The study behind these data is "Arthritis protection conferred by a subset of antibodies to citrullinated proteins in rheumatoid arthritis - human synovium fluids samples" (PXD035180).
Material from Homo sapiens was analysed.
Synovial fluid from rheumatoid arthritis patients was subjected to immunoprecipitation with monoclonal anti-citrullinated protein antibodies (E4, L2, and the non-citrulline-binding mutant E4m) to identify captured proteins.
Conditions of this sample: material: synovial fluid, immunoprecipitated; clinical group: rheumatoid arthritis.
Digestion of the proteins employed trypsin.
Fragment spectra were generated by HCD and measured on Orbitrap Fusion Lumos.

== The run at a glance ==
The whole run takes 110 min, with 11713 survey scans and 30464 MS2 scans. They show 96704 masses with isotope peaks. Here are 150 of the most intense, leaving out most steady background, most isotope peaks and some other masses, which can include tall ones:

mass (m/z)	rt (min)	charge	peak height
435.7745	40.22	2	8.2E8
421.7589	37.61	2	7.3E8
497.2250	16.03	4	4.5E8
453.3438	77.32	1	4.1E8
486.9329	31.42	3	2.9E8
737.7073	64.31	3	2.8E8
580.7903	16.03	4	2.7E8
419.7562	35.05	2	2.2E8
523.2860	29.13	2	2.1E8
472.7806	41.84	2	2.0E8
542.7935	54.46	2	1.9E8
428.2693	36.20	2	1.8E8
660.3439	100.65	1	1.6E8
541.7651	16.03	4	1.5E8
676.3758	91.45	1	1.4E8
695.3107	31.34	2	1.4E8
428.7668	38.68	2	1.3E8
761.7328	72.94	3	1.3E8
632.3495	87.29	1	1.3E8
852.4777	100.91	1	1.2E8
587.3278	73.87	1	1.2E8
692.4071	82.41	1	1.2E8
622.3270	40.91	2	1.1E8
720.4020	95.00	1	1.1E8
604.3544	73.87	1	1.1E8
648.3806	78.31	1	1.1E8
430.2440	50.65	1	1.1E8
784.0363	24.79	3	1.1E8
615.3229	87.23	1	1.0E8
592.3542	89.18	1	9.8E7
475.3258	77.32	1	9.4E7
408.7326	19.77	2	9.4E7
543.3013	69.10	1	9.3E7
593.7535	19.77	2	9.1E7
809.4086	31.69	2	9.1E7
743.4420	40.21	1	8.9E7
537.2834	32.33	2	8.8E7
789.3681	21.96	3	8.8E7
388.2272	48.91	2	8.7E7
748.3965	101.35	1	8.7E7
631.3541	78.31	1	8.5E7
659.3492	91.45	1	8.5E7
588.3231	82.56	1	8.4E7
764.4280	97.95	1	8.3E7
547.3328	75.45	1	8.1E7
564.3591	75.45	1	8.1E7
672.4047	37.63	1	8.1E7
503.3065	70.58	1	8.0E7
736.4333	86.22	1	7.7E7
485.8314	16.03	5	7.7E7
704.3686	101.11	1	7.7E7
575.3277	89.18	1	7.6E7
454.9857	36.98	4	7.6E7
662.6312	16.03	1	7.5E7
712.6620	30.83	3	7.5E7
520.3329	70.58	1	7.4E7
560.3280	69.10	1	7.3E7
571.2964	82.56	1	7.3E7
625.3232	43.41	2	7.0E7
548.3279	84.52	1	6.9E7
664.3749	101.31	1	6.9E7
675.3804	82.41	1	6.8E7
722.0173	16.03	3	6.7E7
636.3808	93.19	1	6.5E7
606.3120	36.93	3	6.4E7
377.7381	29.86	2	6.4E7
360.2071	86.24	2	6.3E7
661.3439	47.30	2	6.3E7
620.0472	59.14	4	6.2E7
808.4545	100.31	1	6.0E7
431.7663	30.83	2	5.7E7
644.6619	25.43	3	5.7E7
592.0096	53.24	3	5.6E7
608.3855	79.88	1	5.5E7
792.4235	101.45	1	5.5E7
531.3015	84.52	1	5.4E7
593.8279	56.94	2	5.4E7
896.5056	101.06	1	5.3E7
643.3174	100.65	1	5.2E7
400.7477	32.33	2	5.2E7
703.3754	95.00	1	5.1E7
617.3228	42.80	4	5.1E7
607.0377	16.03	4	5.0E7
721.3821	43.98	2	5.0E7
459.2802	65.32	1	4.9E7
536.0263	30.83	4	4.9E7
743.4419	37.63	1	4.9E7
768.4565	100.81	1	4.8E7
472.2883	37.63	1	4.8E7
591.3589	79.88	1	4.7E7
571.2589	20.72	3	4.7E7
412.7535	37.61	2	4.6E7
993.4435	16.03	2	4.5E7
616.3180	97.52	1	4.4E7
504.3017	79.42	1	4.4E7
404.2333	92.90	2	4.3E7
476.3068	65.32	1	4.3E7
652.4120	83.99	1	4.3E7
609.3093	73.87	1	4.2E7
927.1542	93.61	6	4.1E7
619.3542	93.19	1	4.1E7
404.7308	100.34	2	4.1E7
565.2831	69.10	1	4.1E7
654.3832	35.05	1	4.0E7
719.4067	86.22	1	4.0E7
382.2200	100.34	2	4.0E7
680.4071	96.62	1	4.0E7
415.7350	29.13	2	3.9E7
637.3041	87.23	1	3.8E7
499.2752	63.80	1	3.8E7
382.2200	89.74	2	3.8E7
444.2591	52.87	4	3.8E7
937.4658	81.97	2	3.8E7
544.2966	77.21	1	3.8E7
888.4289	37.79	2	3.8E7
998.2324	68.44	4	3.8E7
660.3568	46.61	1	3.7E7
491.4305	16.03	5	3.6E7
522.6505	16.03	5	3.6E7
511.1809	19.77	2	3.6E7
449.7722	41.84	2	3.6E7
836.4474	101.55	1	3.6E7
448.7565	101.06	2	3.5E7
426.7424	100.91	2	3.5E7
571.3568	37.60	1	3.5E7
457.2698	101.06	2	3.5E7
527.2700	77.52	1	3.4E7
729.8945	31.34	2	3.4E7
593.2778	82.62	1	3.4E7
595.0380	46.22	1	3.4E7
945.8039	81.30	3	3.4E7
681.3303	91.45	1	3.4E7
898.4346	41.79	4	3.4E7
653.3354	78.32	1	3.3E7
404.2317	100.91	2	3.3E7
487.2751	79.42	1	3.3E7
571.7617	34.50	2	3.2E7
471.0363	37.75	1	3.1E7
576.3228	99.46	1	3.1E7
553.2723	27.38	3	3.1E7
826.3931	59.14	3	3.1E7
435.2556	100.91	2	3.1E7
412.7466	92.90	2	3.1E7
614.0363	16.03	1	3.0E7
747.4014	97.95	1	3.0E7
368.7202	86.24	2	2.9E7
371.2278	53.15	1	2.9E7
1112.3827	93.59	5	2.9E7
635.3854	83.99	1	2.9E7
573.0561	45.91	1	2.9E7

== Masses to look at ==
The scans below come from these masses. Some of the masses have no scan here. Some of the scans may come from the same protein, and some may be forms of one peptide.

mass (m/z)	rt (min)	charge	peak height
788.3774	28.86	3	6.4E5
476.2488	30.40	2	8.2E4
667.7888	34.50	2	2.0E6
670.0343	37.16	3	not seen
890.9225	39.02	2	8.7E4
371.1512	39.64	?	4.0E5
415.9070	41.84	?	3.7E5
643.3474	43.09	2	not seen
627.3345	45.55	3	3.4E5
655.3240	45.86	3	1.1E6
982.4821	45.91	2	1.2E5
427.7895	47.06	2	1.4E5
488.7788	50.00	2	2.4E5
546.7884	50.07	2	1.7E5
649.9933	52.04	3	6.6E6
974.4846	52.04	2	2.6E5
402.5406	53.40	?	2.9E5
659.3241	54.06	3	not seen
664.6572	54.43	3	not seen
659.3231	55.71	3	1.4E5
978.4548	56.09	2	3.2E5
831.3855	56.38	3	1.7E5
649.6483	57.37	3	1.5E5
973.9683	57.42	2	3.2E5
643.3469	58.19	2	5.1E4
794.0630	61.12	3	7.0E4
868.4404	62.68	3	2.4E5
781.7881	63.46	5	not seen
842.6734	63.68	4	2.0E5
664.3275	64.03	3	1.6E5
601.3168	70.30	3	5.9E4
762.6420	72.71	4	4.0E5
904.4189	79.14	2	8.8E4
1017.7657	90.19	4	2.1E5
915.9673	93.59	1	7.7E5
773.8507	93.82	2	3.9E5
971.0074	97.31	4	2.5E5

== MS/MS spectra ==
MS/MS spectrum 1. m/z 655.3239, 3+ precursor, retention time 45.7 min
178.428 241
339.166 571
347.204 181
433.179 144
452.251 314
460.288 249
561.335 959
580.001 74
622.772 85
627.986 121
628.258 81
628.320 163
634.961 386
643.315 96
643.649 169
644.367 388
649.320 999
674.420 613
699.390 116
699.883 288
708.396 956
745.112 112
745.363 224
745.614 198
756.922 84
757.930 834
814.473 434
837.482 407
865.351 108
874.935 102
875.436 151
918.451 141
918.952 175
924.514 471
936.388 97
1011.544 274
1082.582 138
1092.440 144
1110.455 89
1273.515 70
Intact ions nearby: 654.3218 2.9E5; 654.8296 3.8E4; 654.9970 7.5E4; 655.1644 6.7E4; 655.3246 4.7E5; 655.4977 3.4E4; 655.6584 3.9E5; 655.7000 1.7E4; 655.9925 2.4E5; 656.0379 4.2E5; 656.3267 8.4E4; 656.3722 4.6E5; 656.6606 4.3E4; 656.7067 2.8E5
Peak annotations: 347.20 y3, 433.18 b7-NH3^2, 460.29 y4, 561.34 y5, 649.32 parent-H2O^3, 674.42 y6, 837.48 y7, 865.35 b7-NH3, 874.94 y15^2, 875.44 y15^2 M+1, 918.45 y16^2, 918.95 y16^2 M+1, 924.51 y8, 936.39 b8-NH3, 1011.54 y9, 1082.58 y10, 1110.46 b10-NH3, 1273.52 b11-NH3
Interpretation: QSNNKYM[Oxidation]ASSYLTLTAR (confident)

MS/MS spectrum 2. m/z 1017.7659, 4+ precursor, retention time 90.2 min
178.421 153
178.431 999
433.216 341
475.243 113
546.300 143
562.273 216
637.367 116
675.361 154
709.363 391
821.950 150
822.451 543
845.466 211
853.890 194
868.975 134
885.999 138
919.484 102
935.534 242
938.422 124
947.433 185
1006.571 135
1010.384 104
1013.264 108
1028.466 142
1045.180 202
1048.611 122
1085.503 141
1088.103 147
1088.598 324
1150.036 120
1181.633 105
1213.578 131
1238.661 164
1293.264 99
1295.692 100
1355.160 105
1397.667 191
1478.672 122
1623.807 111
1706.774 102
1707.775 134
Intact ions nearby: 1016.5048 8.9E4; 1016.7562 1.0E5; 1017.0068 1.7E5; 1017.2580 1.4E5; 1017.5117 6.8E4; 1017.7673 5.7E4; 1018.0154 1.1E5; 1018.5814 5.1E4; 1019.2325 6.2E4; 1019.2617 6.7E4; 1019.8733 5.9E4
Peak annotations: 433.22 y4, 546.30 y5, 637.37 y11^2, 709.36 y6, 821.95 y15^2, 822.45 y7, 886.00 y16^2, 935.53 y8, 938.42 b16-H2O^2, 947.43 b16^2, 1006.57 y18^2, 1013.26 parent-H2O^4, 1045.18 b27^3, 1048.61 y9, 1085.50 b18^2, 1088.10 y19^2, 1088.60 y19^2 M+1, 1213.58 b20^2, 1238.66 y21^2, 1623.81 b28^2, 1707.78 b15
Interpretation: S[Formyl]SQSLLHSNGYNYLDWYLQKPGQSPQLLIYLGSNR (doubtful); alternatively SS[Formyl]QSLLHSNGYNYLDWYLQKPGQSPQLLIYLGSNR (doubtful); alternatively SSQS[Formyl]LLHSNGYNYLDWYLQKPGQSPQLLIYLGSNR (doubtful); alternatively SSQSLLHS[Formyl]NGYNYLDWYLQKPGQSPQLLIYLGSNR (doubtful)
The site of the modification is ambiguous.
From: Immunoglobulin kappa variable 2D-28 (IGKV2D-28, P01615), if the peptide is right

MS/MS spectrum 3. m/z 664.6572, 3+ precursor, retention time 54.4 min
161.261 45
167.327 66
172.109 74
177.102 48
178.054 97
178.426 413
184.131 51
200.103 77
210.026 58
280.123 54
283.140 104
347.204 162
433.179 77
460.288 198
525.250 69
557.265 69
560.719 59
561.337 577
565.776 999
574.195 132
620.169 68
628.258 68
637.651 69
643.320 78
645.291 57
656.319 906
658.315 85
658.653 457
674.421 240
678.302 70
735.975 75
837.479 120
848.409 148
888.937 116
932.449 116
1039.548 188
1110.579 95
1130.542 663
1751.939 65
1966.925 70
Peak annotations: 347.20 y3, 433.18 b7-NH3^2, 460.29 y4, 561.34 y5, 643.32 parent-CH4SO^3, 658.65 parent-H2O^3, 674.42 y6, 837.48 y7, 888.94 y15^2, 932.45 y16^2, 1039.55 y9, 1110.58 y10
Interpretation: QSNNKYM[Oxidation]ASS[Formyl]YLTLTAR (tentative); alternatively QSNNKYM[Oxidation]AS[Formyl]SYLTLTAR (tentative)
The site of the modification is ambiguous.

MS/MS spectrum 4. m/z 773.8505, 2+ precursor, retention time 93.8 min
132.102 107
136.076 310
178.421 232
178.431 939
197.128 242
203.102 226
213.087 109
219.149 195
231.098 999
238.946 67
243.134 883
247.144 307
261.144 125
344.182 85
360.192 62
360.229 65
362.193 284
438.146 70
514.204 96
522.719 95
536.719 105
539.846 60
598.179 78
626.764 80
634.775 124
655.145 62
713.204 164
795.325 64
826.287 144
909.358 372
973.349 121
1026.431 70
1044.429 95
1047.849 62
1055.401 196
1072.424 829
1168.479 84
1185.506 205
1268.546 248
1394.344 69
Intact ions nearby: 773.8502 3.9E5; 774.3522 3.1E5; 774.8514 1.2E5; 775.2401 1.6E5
Peak annotations: 132.10 y1, 136.08 immonium Y, 203.10 internal TE-CO, 213.09 internal TE-H2O, 219.15 a2, 231.10 internal TE, 243.13 y2-H2O, 247.14 b2, 261.14 y2, 344.18 y3-H2O, 360.23 b3, 362.19 y3, 438.15 internal C[Carbamidomethyl]NY, 598.18 internal C[Carbamidomethyl]C[Carbamidomethyl]NY, 795.33 b6, 909.36 b7, 1044.43 a8, 1055.40 b8-NH3, 1072.42 b8, 1168.48 b9-NH3, 1185.51 b9, 1268.55 b10-H2O
Interpretation: VFLDC[Carbamidomethyl]C[Carbamidomethyl]NYITEL (confident)
From: Complement C3 (C3, P01024)

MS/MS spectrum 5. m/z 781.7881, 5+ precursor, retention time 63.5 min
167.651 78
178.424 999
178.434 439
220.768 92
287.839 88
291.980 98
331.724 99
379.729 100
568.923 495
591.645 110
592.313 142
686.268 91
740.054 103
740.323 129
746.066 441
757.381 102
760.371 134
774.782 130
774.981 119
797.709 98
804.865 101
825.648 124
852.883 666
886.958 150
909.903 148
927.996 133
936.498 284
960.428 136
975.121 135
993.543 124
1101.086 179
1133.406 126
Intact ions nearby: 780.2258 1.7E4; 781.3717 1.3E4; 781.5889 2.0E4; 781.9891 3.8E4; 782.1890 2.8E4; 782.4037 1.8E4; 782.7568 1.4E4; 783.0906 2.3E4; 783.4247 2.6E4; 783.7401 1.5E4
Peak annotations: 568.92 y15^3, 591.65 b16^3, 740.32 y13^2, 760.37 b7, 852.88 y15^2, 886.96 b16^2, 909.90 y16^2, 928.00 b17-NH3^2, 936.50 b17^2, 960.43 y17^2
Interpretation: QTHQPPAPNSLIRFNAVLTNPQGDYDTSTGKFTC[Carbamidomethyl]K via the M+1 peak (tentative)
From: Complement C1q subcomponent subunit C (C1QC, P02747), if the peptide is right

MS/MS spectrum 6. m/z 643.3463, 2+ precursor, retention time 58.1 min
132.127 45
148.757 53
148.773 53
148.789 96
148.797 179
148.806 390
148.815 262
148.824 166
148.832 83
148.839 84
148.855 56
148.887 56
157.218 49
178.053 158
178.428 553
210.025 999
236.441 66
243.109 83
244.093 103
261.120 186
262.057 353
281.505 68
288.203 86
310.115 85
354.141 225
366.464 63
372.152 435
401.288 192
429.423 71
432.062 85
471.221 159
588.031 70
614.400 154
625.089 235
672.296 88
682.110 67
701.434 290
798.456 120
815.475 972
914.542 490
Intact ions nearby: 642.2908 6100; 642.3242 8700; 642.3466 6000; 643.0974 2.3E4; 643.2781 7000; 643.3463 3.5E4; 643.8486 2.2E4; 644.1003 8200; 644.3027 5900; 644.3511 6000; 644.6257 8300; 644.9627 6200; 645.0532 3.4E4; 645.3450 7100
Peak annotations: 243.11 internal NQ, 244.09 b2, 288.20 y2, 354.14 b3-H2O, 372.15 b3, 401.29 y3, 471.22 b4, 614.40 y6, 672.30 b6, 701.43 y7, 815.48 y8, 914.54 y9
Interpretation: [Formyl]-TNQVNSGGVLLR (leaning); alternatively T[Formyl]NQVNSGGVLLR (doubtful)
The site of the modification is ambiguous.
From: Complement C1q subcomponent subunit C (C1QC, P02747)

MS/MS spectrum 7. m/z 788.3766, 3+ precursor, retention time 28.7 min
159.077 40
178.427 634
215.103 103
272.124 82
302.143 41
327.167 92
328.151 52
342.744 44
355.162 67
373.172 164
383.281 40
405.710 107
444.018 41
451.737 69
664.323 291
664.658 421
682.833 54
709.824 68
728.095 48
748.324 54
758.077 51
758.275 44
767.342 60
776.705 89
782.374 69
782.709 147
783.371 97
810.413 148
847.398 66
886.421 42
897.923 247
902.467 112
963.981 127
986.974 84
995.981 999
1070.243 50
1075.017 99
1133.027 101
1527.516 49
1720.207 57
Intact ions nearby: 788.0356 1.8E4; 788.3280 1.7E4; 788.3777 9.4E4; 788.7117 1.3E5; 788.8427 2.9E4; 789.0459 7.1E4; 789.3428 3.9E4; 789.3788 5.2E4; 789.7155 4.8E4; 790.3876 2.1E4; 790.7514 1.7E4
Peak annotations: 159.08 internal GT, 215.10 b2, 272.12 b3, 327.17 internal TQP, 355.16 b4-H2O, 373.17 b4, 451.74 y8^2, 782.37 parent-H2O^3, 782.71 parent-NH3^3, 783.37 y14^2, 847.40 y15^2, 897.92 y16^2, 902.47 y8, 963.98 y18-CH4SO^2, 986.97 y18-H2O^2, 995.98 y18^2, 1075.02 y20^2
Interpretation: VDGTPVTQGM[Oxidation]ETTQPSKQSNNK (fairly confident)

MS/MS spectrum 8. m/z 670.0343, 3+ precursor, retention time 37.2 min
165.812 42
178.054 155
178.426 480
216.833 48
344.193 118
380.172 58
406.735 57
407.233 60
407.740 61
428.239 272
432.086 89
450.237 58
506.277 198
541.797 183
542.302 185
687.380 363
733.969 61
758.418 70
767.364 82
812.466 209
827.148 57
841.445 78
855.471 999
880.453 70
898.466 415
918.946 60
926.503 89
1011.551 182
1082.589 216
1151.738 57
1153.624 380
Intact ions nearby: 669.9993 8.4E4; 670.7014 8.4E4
Peak annotations: 344.19 y6^2, 428.24 y8^2, 506.28 b9^2, 541.80 b10^2, 542.30 b10^2 M+1, 687.38 y6, 758.42 y7, 841.45 b7, 855.47 y8, 880.45 b8-H2O, 898.47 b8, 926.50 y9, 1011.55 b9, 1082.59 b10, 1153.62 b11
Interpretation: KINQEEVGLAAPAPTAR[Deamidated]NK (fairly confident)
From: Myeloid cell nuclear differentiation antigen (MNDA, P41218)

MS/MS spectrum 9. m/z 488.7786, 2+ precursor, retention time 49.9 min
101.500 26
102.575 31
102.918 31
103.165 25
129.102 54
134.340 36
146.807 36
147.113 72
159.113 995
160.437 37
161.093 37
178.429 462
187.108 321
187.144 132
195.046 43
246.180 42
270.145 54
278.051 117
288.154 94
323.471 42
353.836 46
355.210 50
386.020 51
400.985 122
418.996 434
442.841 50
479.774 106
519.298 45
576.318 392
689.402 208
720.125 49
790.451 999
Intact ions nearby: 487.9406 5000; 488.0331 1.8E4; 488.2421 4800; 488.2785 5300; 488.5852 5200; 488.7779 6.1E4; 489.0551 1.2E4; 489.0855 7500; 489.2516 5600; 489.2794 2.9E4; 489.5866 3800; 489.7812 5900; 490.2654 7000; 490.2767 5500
Peak annotations: 129.10 y1-H2O, 147.11 y1, 159.11 a2, 187.11 b2, 246.18 y2, 270.15 b3-H2O, 288.15 b3, 479.77 parent-H2O^2, 519.30 y4, 576.32 y5, 689.40 y6, 790.45 y7
Interpretation: SVTLGC[Carbamidomethyl]LVK (confident)

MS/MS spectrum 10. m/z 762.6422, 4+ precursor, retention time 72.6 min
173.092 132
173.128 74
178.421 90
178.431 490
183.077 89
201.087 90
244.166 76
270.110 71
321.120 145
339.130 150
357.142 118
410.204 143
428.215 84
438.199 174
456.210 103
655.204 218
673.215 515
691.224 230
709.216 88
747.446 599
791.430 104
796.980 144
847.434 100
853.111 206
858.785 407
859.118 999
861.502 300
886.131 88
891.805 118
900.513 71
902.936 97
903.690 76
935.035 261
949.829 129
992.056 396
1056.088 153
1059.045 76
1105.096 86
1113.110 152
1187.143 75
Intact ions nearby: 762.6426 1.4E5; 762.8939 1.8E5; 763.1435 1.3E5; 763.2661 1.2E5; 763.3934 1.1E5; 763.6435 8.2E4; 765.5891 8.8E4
Peak annotations: 173.09 a2, 183.08 b2-H2O, 201.09 b2, 244.17 y2, 270.11 b3-H2O, 357.14 b4-H2O, 428.22 internal EIAN, 456.21 b5-H2O, 747.45 y13^2, 791.43 y20^3, 796.98 y14^2, 858.79 y22^3, 859.12 y22^3 M+1, 861.50 y15^2, 891.81 y23^3, 900.51 y8, 935.04 y16^2, 949.83 y25^3, 992.06 y17^2, 1056.09 y18^2, 1113.11 y19^2
Interpretation: EASSVSDFNQNFEVPNRIIEIANKTPK (confident)
From: Myeloid cell nuclear differentiation antigen (MNDA, P41218)

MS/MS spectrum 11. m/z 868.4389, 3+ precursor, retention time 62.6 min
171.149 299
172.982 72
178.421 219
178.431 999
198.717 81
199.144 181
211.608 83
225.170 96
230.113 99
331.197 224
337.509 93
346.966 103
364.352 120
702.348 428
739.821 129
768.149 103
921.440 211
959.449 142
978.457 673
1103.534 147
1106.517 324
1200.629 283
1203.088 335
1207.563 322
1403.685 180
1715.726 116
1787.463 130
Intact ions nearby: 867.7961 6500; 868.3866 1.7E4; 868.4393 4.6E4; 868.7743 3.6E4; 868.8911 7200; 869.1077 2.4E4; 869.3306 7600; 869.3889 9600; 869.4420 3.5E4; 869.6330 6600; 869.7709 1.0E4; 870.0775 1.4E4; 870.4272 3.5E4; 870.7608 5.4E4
Peak annotations: 171.15 a2, 199.14 b2, 230.11 internal TQ, 331.20 y3, 702.35 y13^2, 921.44 y8, 978.46 y9, 1106.52 y10, 1200.63 b11, 1203.09 y22^2, 1207.56 y11, 1403.69 y13
Interpretation: VVTVDWKVDGTPVTQGMETTQPSK (fairly confident)

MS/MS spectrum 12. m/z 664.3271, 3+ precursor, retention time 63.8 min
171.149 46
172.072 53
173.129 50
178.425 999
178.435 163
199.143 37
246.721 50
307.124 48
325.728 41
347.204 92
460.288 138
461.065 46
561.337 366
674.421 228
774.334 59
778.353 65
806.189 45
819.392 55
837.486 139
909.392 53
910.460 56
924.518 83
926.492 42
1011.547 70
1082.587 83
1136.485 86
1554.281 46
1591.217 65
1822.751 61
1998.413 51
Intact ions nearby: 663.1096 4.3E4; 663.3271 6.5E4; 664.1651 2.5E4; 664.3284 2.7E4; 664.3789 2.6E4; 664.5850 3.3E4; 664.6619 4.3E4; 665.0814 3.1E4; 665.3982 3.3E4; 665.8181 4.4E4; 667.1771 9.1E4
Relative to scan 1, the neutral mass is about 27.01 Da heavier. Shared peaks include scan 1's y3, y4, y5, y6, y7, y8, y9 and y10.
Peak annotations: 172.07 b1, 347.20 y3, 460.29 y4, 561.34 y5, 674.42 y6, 778.35 b6, 837.49 y7, 909.39 b7, 910.46 y16^2, 924.52 y8, 1011.55 y9, 1082.59 y10, 1136.49 b10-H2O
Interpretation: [Carbamyl]-QSNNKYMASSYLTLTAR (fairly confident)

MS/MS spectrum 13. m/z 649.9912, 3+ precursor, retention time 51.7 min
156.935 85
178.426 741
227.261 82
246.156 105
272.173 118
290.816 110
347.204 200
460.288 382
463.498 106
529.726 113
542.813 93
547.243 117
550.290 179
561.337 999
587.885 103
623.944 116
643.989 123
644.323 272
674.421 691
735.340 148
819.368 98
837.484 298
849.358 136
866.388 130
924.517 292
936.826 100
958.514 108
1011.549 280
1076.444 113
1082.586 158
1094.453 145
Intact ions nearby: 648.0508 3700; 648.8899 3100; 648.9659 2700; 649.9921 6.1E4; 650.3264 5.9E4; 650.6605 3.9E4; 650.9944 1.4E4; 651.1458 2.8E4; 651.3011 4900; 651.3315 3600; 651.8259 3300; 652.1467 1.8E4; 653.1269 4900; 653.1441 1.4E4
Compared with scan 1, this peptide measures about 16.00 Da lighter. Recurring here: that scan's y3, y4, y5, y6, y7, y8, y9 and y10.
Peak annotations: 246.16 y2, 347.20 y3, 460.29 y4, 547.24 b10-H2O^2, 561.34 y5, 643.99 parent-H2O^3, 644.32 parent-NH3^3, 674.42 y6, 735.34 b6, 837.48 y7, 849.36 b7-NH3, 866.39 b7, 924.52 y8, 1011.55 y9, 1082.59 y10, 1094.45 b10-NH3
Interpretation: QSNNKYMASSYLTLTAR (confident)

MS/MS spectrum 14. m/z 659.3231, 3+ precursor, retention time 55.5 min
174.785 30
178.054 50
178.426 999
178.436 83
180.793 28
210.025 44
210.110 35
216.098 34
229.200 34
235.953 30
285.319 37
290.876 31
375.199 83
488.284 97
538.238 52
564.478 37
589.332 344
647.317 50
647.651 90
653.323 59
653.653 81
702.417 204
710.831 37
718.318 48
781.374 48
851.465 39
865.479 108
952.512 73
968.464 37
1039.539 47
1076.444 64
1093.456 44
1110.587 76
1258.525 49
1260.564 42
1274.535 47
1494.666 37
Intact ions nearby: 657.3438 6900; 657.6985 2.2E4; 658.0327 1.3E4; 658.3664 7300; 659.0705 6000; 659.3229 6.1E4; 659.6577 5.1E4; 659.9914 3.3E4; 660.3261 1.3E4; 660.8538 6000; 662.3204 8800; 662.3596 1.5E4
Relative to scan 13, this peptide measures about 28.00 Da heavier. Moved by the same mass: scan 13's y3 to 375.20, y4 to 488.28, y5 to 589.33, y6 to 702.42, y7 to 865.48.
Peak annotations: 216.10 b2, 375.20 y3, 488.28 y4, 589.33 y5, 653.32 parent-H2O^3, 653.65 parent-NH3^3, 702.42 y6, 718.32 b6-NH3, 865.48 y7, 952.51 y8, 1039.54 y9, 1110.59 y10
Interpretation: QSNNKYMASSYLTLT[Formyl]AR (fairly confident)

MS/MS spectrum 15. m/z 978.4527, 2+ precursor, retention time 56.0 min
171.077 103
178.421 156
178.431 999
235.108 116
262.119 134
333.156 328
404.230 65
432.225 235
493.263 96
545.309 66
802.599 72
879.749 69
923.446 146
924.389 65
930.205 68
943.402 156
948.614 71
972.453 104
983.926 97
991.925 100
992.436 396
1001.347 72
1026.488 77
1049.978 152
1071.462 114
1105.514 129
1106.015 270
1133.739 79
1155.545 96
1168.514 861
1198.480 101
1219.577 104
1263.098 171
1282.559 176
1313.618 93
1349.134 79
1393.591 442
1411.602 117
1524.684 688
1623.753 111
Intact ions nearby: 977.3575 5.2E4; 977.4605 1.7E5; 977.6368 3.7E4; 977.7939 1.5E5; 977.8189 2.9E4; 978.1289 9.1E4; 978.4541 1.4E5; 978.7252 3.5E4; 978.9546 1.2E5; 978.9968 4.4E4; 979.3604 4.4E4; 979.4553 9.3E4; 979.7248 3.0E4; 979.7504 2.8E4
Peak annotations: 262.12 b2, 333.16 b3, 404.23 a4, 432.23 b4, 493.26 y5, 545.31 b5, 943.40 y9, 1071.46 y10, 1168.51 y11, 1282.56 y12, 1393.59 y13-H2O, 1411.60 y13, 1524.68 y14, 1623.75 y15
Interpretation: FNAVLT[Formyl]NPQGDYDTSTGK (fairly confident)
From: Complement C1q subcomponent subunit C (C1QC, P02747)

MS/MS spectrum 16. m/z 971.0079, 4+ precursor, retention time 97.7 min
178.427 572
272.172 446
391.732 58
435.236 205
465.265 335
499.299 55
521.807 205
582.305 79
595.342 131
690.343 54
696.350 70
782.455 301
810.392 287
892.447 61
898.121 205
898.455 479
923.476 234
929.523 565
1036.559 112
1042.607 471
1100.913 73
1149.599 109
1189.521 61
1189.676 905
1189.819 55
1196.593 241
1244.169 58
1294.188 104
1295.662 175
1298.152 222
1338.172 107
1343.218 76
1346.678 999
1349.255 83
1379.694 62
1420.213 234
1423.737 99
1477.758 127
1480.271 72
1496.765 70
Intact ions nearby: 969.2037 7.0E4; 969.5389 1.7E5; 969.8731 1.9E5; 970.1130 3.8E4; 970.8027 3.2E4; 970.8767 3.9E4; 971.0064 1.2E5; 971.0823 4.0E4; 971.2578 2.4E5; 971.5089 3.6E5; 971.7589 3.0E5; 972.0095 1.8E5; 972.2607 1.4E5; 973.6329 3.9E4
Peak annotations: 272.17 y2, 391.73 b8^2, 435.24 y3, 465.27 b9^2, 499.30 b5, 521.81 b10^2, 582.31 y4, 595.34 b11^2, 696.35 y5, 782.46 b8, 810.39 y6, 898.12 y24^3, 898.46 y24^3 M+1, 923.48 y7, 929.52 b9, 1036.56 y8, 1042.61 b10, 1149.60 b32^3, 1189.68 b11, 1196.59 y9, 1295.66 y10, 1298.15 y23^2, 1338.17 y24-NH3^2, 1343.22 b26^2, 1346.68 y24^2, 1420.21 y25^2
Interpretation: RTVAAPSVFIFPPSDEQLKSGTASVVC[Carbamidomethyl]LLNNFYPR (fairly confident)
From: Immunoglobulin kappa constant (IGKC, P01834)

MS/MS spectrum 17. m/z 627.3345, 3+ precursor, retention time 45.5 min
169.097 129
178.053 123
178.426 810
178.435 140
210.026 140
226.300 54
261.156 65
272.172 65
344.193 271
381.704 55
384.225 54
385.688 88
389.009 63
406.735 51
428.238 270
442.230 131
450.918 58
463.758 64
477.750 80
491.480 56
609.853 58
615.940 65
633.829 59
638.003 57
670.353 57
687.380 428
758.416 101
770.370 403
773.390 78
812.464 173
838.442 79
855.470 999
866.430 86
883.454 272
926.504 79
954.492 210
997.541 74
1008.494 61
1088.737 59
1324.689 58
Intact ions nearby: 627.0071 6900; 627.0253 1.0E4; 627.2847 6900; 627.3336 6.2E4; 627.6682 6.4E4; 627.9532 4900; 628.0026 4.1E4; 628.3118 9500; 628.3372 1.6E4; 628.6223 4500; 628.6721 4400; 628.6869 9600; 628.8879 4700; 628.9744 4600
Peak annotations: 169.10 internal AP, 261.16 y2, 344.19 y6^2, 428.24 y8^2, 463.76 y9^2, 670.35 y6-NH3, 687.38 y6, 758.42 y7, 770.37 b7, 838.44 y8-NH3, 855.47 y8, 866.43 b8-NH3, 883.45 b8, 926.50 y9, 954.49 b9, 997.54 y10, 1008.49 b10-NH3
Interpretation: INQEEVGLAAPAPTAR[Deamidated]NK (tentative)
From: Myeloid cell nuclear differentiation antigen (MNDA, P41218), if the peptide is right

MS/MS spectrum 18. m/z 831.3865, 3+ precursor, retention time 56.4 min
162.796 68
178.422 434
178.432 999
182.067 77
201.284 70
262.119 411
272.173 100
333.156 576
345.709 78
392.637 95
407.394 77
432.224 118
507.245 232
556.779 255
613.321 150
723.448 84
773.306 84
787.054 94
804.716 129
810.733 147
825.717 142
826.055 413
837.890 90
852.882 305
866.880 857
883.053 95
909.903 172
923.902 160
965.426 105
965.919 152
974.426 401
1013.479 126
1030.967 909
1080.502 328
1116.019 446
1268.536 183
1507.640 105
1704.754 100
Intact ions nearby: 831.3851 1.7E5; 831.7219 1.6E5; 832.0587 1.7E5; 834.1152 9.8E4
Peak annotations: 262.12 b2, 333.16 b3, 432.22 b4, 825.72 parent-NH3^3, 866.88 y15^2, 923.90 y16^2, 965.43 y17-H2O^2, 965.92 y17-NH3^2, 974.43 y17^2, 1030.97 y18^2, 1080.50 y19^2, 1116.02 y20^2, 1507.64 y13
Interpretation: FNAVLTNPQGDYDTS[Formyl]TGKFTC[Carbamidomethyl]K (doubtful); alternatively FNAVLTNPQGDYDTST[Formyl]GKFTC[Carbamidomethyl]K (doubtful); alternatively FNAVLTNPQGDYDTSTGKFT[Formyl]C[Carbamidomethyl]K (doubtful); alternatively FNAVLTNPQGDYDT[Formyl]STGKFTC[Carbamidomethyl]K (doubtful)
The site of the modification is ambiguous.
From: Complement C1q subcomponent subunit C (C1QC, P02747), if the peptide is right

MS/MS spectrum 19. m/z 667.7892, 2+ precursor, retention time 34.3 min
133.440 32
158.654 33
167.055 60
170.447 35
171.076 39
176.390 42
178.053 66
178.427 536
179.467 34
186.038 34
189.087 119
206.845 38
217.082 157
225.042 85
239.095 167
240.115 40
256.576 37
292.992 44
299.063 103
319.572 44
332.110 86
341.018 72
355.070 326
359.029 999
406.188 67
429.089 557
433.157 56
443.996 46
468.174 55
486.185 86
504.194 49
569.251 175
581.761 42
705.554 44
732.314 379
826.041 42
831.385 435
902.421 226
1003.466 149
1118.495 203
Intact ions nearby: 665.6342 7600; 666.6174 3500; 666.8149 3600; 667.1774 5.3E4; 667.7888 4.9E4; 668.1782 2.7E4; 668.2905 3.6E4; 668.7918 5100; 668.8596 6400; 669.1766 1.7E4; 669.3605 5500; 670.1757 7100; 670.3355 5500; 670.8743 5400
Peak annotations: 189.09 a2, 217.08 b2, 332.11 b3, 406.19 y3, 433.16 b4, 486.19 b5-H2O, 504.19 b5, 569.25 y4, 732.31 y5, 831.39 y6, 902.42 y7, 1003.47 y8, 1118.50 y9
Interpretation: SEDTAVYYC[Carbamidomethyl]AR (confident)
From: Immunoglobulin heavy variable 1-8 (IGHV1-8, P0DP01) (or a close relative)

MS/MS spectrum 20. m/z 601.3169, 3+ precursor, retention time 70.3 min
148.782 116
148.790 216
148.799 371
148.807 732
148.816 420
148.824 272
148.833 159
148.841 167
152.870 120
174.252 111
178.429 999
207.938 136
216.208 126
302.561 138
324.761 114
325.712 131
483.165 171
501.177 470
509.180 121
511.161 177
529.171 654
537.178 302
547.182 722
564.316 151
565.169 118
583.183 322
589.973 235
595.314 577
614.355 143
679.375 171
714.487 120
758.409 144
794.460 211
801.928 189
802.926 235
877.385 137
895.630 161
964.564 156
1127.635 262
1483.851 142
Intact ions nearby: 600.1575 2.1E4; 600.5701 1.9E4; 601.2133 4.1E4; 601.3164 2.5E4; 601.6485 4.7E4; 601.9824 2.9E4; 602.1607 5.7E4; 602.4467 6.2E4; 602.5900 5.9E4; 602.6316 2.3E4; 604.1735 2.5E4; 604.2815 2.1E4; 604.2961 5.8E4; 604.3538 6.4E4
Peak annotations: 564.32 y9^2, 595.31 parent-H2O^3, 679.38 y11^2, 758.41 y13^2, 794.46 y6, 801.93 y14^2, 877.39 b9-H2O, 964.56 y8, 1127.64 y9
Interpretation: QASGTMVYGLFMLQKK (fairly confident)
From: Myeloid cell nuclear differentiation antigen (MNDA, P41218)

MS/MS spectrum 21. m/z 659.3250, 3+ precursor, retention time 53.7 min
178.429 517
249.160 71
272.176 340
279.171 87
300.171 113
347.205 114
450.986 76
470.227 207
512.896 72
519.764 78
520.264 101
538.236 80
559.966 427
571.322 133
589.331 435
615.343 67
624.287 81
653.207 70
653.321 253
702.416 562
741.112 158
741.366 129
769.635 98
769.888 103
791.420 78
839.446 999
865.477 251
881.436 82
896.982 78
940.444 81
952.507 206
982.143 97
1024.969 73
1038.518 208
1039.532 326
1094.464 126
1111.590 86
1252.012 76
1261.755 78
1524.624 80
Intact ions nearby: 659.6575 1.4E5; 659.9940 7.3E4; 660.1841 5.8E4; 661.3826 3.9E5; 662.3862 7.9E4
Peak annotations: 347.21 y3, 571.32 y5-H2O, 589.33 y5, 653.32 parent-H2O^3, 702.42 y6, 865.48 y7, 952.51 y8, 1039.53 y9, 1094.46 b10-NH3
Interpretation: QSNNKYMASSYLT[Formyl]LTAR (doubtful)

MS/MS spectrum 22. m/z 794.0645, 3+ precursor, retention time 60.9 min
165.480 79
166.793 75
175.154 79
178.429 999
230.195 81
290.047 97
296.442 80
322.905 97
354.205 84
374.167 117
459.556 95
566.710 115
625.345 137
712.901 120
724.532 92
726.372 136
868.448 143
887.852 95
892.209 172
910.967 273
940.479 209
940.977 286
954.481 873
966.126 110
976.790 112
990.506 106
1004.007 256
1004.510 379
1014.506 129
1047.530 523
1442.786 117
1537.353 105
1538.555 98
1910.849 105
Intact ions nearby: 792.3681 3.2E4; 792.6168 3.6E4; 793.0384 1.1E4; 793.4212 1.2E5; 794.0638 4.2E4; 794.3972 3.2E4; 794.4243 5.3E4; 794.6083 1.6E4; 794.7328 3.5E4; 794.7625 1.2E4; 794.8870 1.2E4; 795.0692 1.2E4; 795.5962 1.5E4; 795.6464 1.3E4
Peak annotations: 374.17 b4, 625.35 y6, 910.97 y15^2, 954.48 y16^2, 1004.01 y17^2, 1004.51 y17^2 M+1, 1047.53 y18^2
Interpretation: ASQSVSS[Formyl]YLAWYQQKPGQAPR (doubtful)
From: Immunoglobulin kappa variable 3-11 (IGKV3-11, P04433) (or a close relative), if the peptide is right

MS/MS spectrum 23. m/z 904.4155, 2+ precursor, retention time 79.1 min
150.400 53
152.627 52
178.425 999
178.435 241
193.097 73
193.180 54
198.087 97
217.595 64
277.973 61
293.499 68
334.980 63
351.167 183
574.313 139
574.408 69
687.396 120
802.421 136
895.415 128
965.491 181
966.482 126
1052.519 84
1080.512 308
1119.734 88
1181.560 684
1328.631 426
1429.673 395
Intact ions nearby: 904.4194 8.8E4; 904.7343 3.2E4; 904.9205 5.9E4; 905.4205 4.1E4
Peak annotations: 198.09 b3-H2O, 574.31 y4, 687.40 y5, 802.42 y6, 895.42 parent-H2O^2, 965.49 y7, 1080.51 y8, 1181.56 y9, 1328.63 y10, 1429.67 y11
Interpretation: ASGYTFTS[Formyl]YDINWVR (leaning); alternatively ASGYTFT[Formyl]SYDINWVR (doubtful)
The site of the modification is ambiguous.
From: Immunoglobulin heavy variable 1-8 (IGHV1-8, P0DP01)

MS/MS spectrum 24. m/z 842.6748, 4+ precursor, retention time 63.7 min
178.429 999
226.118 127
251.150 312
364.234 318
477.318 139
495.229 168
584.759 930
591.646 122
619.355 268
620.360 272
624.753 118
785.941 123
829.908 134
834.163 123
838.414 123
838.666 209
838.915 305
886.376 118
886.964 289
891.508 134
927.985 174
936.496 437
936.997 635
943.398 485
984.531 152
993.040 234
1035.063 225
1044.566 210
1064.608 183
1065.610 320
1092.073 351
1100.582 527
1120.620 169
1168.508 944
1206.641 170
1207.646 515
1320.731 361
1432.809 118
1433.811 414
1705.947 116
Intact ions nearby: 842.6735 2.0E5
Peak annotations: 226.12 internal QP, 495.23 b4, 584.76 y11^2, 591.65 b16^3, 838.41 parent-NH3^4, 838.67 parent-NH3^4 M+1, 838.92 parent-NH3^4 M+2, 886.38 y8, 886.96 b16^2, 927.99 b17-NH3^2, 936.50 b17^2, 937.00 b17^2 M+1, 943.40 y9, 984.53 b18-NH3^2, 993.04 b18^2, 1092.07 b20-NH3^2, 1100.58 b20^2, 1168.51 y11
Interpretation: QTHQPPAPNSLIRFNAVLTNPQGDYDTSTGK (tentative)
From: Complement C1q subcomponent subunit C (C1QC, P02747), if the peptide is right

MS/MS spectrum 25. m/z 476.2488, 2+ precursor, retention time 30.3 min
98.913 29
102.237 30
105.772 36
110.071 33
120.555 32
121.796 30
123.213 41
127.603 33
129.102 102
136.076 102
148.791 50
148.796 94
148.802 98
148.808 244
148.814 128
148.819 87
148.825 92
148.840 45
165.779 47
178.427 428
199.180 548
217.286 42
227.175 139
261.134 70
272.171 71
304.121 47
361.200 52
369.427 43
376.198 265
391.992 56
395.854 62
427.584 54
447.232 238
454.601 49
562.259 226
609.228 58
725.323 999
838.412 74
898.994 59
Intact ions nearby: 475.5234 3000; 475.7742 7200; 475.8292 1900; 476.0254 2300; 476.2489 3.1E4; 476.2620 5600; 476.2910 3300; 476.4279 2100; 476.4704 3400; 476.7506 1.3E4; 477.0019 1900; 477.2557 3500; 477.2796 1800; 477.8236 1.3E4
Peak annotations: 136.08 immonium Y, 199.18 a2, 227.18 b2, 376.20 y3, 447.23 y4, 562.26 y5, 725.32 y6, 838.41 y7
Interpretation: LIYDASNR (confident)
From: Immunoglobulin kappa variable 3-11 (IGKV3-11, P04433) (or a close relative)

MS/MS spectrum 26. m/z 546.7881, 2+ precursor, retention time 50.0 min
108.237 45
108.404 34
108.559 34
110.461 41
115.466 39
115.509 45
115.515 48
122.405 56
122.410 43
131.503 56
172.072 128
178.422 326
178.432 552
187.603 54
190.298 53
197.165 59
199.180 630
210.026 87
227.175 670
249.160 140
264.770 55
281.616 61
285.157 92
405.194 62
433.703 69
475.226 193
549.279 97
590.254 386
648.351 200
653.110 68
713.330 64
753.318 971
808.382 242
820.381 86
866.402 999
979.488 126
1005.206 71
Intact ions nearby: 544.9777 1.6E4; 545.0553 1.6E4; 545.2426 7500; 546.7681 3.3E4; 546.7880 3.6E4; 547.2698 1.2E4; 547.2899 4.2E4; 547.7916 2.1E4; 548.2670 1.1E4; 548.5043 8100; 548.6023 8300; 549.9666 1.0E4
Relative to scan 25, the neutral mass is about 141.08 Da heavier. The peaks in common include scan 25's b2. Moved by the same mass: scan 25's y6 to 866.40 (y7 here), y7 to 979.49 (y8 here).
Peak annotations: 199.18 a2, 227.18 b2, 433.70 y7^2, 475.23 y4, 590.25 y5, 753.32 y6, 866.40 y7, 979.49 y8
Interpretation: LLIYDAS[Formyl]NR (fairly confident)
From: Immunoglobulin kappa variable 3-11 (IGKV3-11, P04433) (or a close relative)

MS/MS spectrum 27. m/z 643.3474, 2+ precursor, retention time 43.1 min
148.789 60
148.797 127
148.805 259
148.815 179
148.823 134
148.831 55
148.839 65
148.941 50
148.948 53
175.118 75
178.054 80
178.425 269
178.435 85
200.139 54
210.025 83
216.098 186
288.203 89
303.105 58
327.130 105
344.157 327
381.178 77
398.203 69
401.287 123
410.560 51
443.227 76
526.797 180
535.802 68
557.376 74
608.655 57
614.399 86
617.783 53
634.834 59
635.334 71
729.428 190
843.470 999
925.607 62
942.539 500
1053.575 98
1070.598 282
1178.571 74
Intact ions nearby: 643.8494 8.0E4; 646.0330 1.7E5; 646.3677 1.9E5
Peak annotations: 175.12 y1, 216.10 b2, 288.20 y2, 327.13 b3-NH3, 344.16 b3, 401.29 y3, 443.23 b4, 526.80 y10-H2O^2, 535.80 y10^2, 557.38 y5, 614.40 y6, 634.83 parent-NH3^2, 635.33 parent-NH3^2 M+1, 729.43 y7, 843.47 y8, 942.54 y9, 1053.58 y10-NH3, 1070.60 y10
Interpretation: TNQVNS[Formyl]GGVLLR (fairly confident)
From: Complement C1q subcomponent subunit C (C1QC, P02747)

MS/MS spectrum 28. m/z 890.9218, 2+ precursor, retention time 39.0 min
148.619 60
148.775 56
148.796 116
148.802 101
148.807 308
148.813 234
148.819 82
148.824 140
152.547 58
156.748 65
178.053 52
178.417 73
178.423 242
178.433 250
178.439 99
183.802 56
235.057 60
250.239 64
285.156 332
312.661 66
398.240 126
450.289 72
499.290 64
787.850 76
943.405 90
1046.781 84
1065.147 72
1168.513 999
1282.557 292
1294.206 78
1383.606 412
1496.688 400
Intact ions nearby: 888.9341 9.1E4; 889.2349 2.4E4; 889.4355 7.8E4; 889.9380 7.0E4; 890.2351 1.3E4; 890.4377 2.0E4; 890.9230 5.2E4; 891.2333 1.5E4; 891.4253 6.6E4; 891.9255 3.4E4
Against scan 15, this peptide measures about 175.06 Da lighter. Recurring here: scan 15's y9, y11 and y12.
Peak annotations: 285.16 b3, 398.24 b4, 499.29 b5, 943.41 y9, 1168.51 y11, 1282.56 y12, 1383.61 y13, 1496.69 y14
Interpretation: NAVLTNPQGDYDTSTGK (fairly confident)
From: Complement C1q subcomponent subunit C (C1QC, P02747)

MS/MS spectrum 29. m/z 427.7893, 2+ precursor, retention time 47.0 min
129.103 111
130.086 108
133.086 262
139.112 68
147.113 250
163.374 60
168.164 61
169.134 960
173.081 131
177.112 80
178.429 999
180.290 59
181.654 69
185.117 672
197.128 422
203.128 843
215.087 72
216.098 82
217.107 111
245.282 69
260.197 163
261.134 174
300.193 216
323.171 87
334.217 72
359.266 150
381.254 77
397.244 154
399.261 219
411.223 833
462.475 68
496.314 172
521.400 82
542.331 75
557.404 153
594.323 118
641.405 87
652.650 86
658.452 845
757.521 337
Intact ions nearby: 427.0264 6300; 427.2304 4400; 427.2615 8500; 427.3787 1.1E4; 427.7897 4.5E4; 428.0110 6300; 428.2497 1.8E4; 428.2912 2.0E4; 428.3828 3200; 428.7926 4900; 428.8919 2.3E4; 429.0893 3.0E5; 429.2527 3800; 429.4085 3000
Peak annotations: 129.10 y1-H2O, 130.09 y1-NH3, 147.11 y1, 169.13 a2, 197.13 b2, 260.20 y2, 300.19 internal VTV, 359.27 y3, 397.24 b4, 399.26 internal VTVV, 496.31 b5, 557.40 y5, 658.45 y6, 757.52 y7
Interpretation: PVTVVVLK (confident)
From: Myeloid cell nuclear differentiation antigen (MNDA, P41218)

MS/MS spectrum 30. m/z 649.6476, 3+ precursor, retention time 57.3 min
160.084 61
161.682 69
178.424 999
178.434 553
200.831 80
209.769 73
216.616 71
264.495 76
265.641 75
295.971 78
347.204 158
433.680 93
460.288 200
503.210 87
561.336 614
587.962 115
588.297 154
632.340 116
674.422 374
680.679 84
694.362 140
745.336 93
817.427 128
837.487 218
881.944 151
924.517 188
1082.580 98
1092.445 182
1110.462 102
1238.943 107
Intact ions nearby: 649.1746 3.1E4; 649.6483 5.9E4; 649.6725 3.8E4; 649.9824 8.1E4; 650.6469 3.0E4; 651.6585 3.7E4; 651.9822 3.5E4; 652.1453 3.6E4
Against scan 1, the neutral mass is about 17.03 Da lighter. The peaks in common include scan 1's y3, y4, y5, y6, y7, y8 and y10.
Peak annotations: 347.20 y3, 460.29 y4, 503.21 b9-H2O^2, 561.34 y5, 674.42 y6, 837.49 y7, 924.52 y8, 1082.58 y10, 1092.45 b10-H2O, 1110.46 b10
Interpretation: [Gln->pyro-Glu]-QSNNKYM[Oxidation]ASSYLTLTAR (fairly confident)

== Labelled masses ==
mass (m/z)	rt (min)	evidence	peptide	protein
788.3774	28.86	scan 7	VDGTPVTQGM[Oxidation]ETTQPSKQSNNK	-
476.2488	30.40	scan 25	LIYDASNR	IGKV3-11 (or a close relative)
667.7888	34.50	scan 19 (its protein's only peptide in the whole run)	SEDTAVYYC[Carbamidomethyl]AR	IGHV1-8 (or a close relative) (rests on one peptide)
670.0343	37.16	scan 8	KINQEEVGLAAPAPTAR[Deamidated]NK	MNDA
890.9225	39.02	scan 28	NAVLTNPQGDYDTSTGK	C1QC
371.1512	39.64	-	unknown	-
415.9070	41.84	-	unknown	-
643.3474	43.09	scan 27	TNQVNS[Formyl]GGVLLR	C1QC
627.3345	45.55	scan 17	INQEEVGLAAPAPTAR[Deamidated]NK (only a guess)	MNDA, if the peptide is right
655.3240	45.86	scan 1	QSNNKYM[Oxidation]ASSYLTLTAR	-
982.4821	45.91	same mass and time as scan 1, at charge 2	QSNNKYM[Oxidation]ASSYLTLTAR	-
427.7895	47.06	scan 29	PVTVVVLK	MNDA
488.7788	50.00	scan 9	SVTLGC[Carbamidomethyl]LVK	-
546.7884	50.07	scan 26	LLIYDAS[Formyl]NR	IGKV3-11 (or a close relative)
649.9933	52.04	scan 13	QSNNKYMASSYLTLTAR	-
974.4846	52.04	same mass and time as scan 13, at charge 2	QSNNKYMASSYLTLTAR	-
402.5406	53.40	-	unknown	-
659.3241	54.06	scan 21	QSNNKYMASSYLT[Formyl]LTAR (only a guess)	-
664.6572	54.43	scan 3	QSNNKYM[Oxidation]ASS[Formyl]YLTLTAR (site uncertain)	-
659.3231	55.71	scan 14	QSNNKYMASSYLTLT[Formyl]AR	-
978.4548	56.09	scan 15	FNAVLT[Formyl]NPQGDYDTSTGK	C1QC
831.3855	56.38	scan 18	FNAVLTNPQGDYDTS[Formyl]TGKFTC[Carbamidomethyl]K (only a guess)	C1QC, if the peptide is right
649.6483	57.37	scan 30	[Gln->pyro-Glu]-QSNNKYM[Oxidation]ASSYLTLTAR	-
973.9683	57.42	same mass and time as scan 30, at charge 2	[Gln->pyro-Glu]-QSNNKYM[Oxidation]ASSYLTLTAR	-
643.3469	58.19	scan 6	[Formyl]-TNQVNSGGVLLR (site uncertain)	C1QC
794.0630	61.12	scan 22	ASQSVSS[Formyl]YLAWYQQKPGQAPR (only a guess)	IGKV3-11 (or a close relative), if the peptide is right
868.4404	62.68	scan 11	VVTVDWKVDGTPVTQGMETTQPSK	-
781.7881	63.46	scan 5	QTHQPPAPNSLIRFNAVLTNPQGDYDTSTGKFTC[Carbamidomethyl]K via the M+1 peak (uncertain)	C1QC, if the peptide is right
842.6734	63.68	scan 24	QTHQPPAPNSLIRFNAVLTNPQGDYDTSTGK (uncertain)	C1QC, if the peptide is right
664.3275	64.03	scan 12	[Carbamyl]-QSNNKYMASSYLTLTAR	-
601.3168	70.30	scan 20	QASGTMVYGLFMLQKK	MNDA
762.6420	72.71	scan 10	EASSVSDFNQNFEVPNRIIEIANKTPK	MNDA
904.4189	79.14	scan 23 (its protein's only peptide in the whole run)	ASGYTFTS[Formyl]YDINWVR (site uncertain)	IGHV1-8 (rests on one peptide)
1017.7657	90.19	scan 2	S[Formyl]SQSLLHSNGYNYLDWYLQKPGQSPQLLIYLGSNR (only a guess)	IGKV2D-28, if the peptide is right
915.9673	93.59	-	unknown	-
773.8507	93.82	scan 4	VFLDC[Carbamidomethyl]C[Carbamidomethyl]NYITEL	C3
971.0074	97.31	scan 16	RTVAAPSVFIFPPSDEQLKSGTASVVC[Carbamidomethyl]LLNNFYPR	IGKC

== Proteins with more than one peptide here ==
- Scans 6, 15, 27 and 28: 3 peptides of Complement C1q subcomponent subunit C (C1QC, P02747). These scans cover residues 140-157 and 199-210 of its 245 residues. Scans 5, 18 and 24 may belong here too.
- Scans 8, 10, 20 and 29: 4 peptides of Myeloid cell nuclear differentiation antigen (MNDA, P41218). These scans cover residues 103-121, 211-218, 282-308 and 315-330 of its 407 residues. Scan 17 may belong here too.
- Scans 19 and 23: 2 peptides of Immunoglobulin heavy variable 1-8 (IGHV1-8, P0DP01). These scans cover residues 43-57 and 107-117 of its 117 residues. 1 of the peptides could also come from a close relative.
- Scans 25 and 26: 2 peptides of Immunoglobulin kappa variable 3-11 (IGKV3-11, P04433). These scans cover residues 66-74 of its 115 residues. Each could also come from a close relative. Scan 22 may belong here too.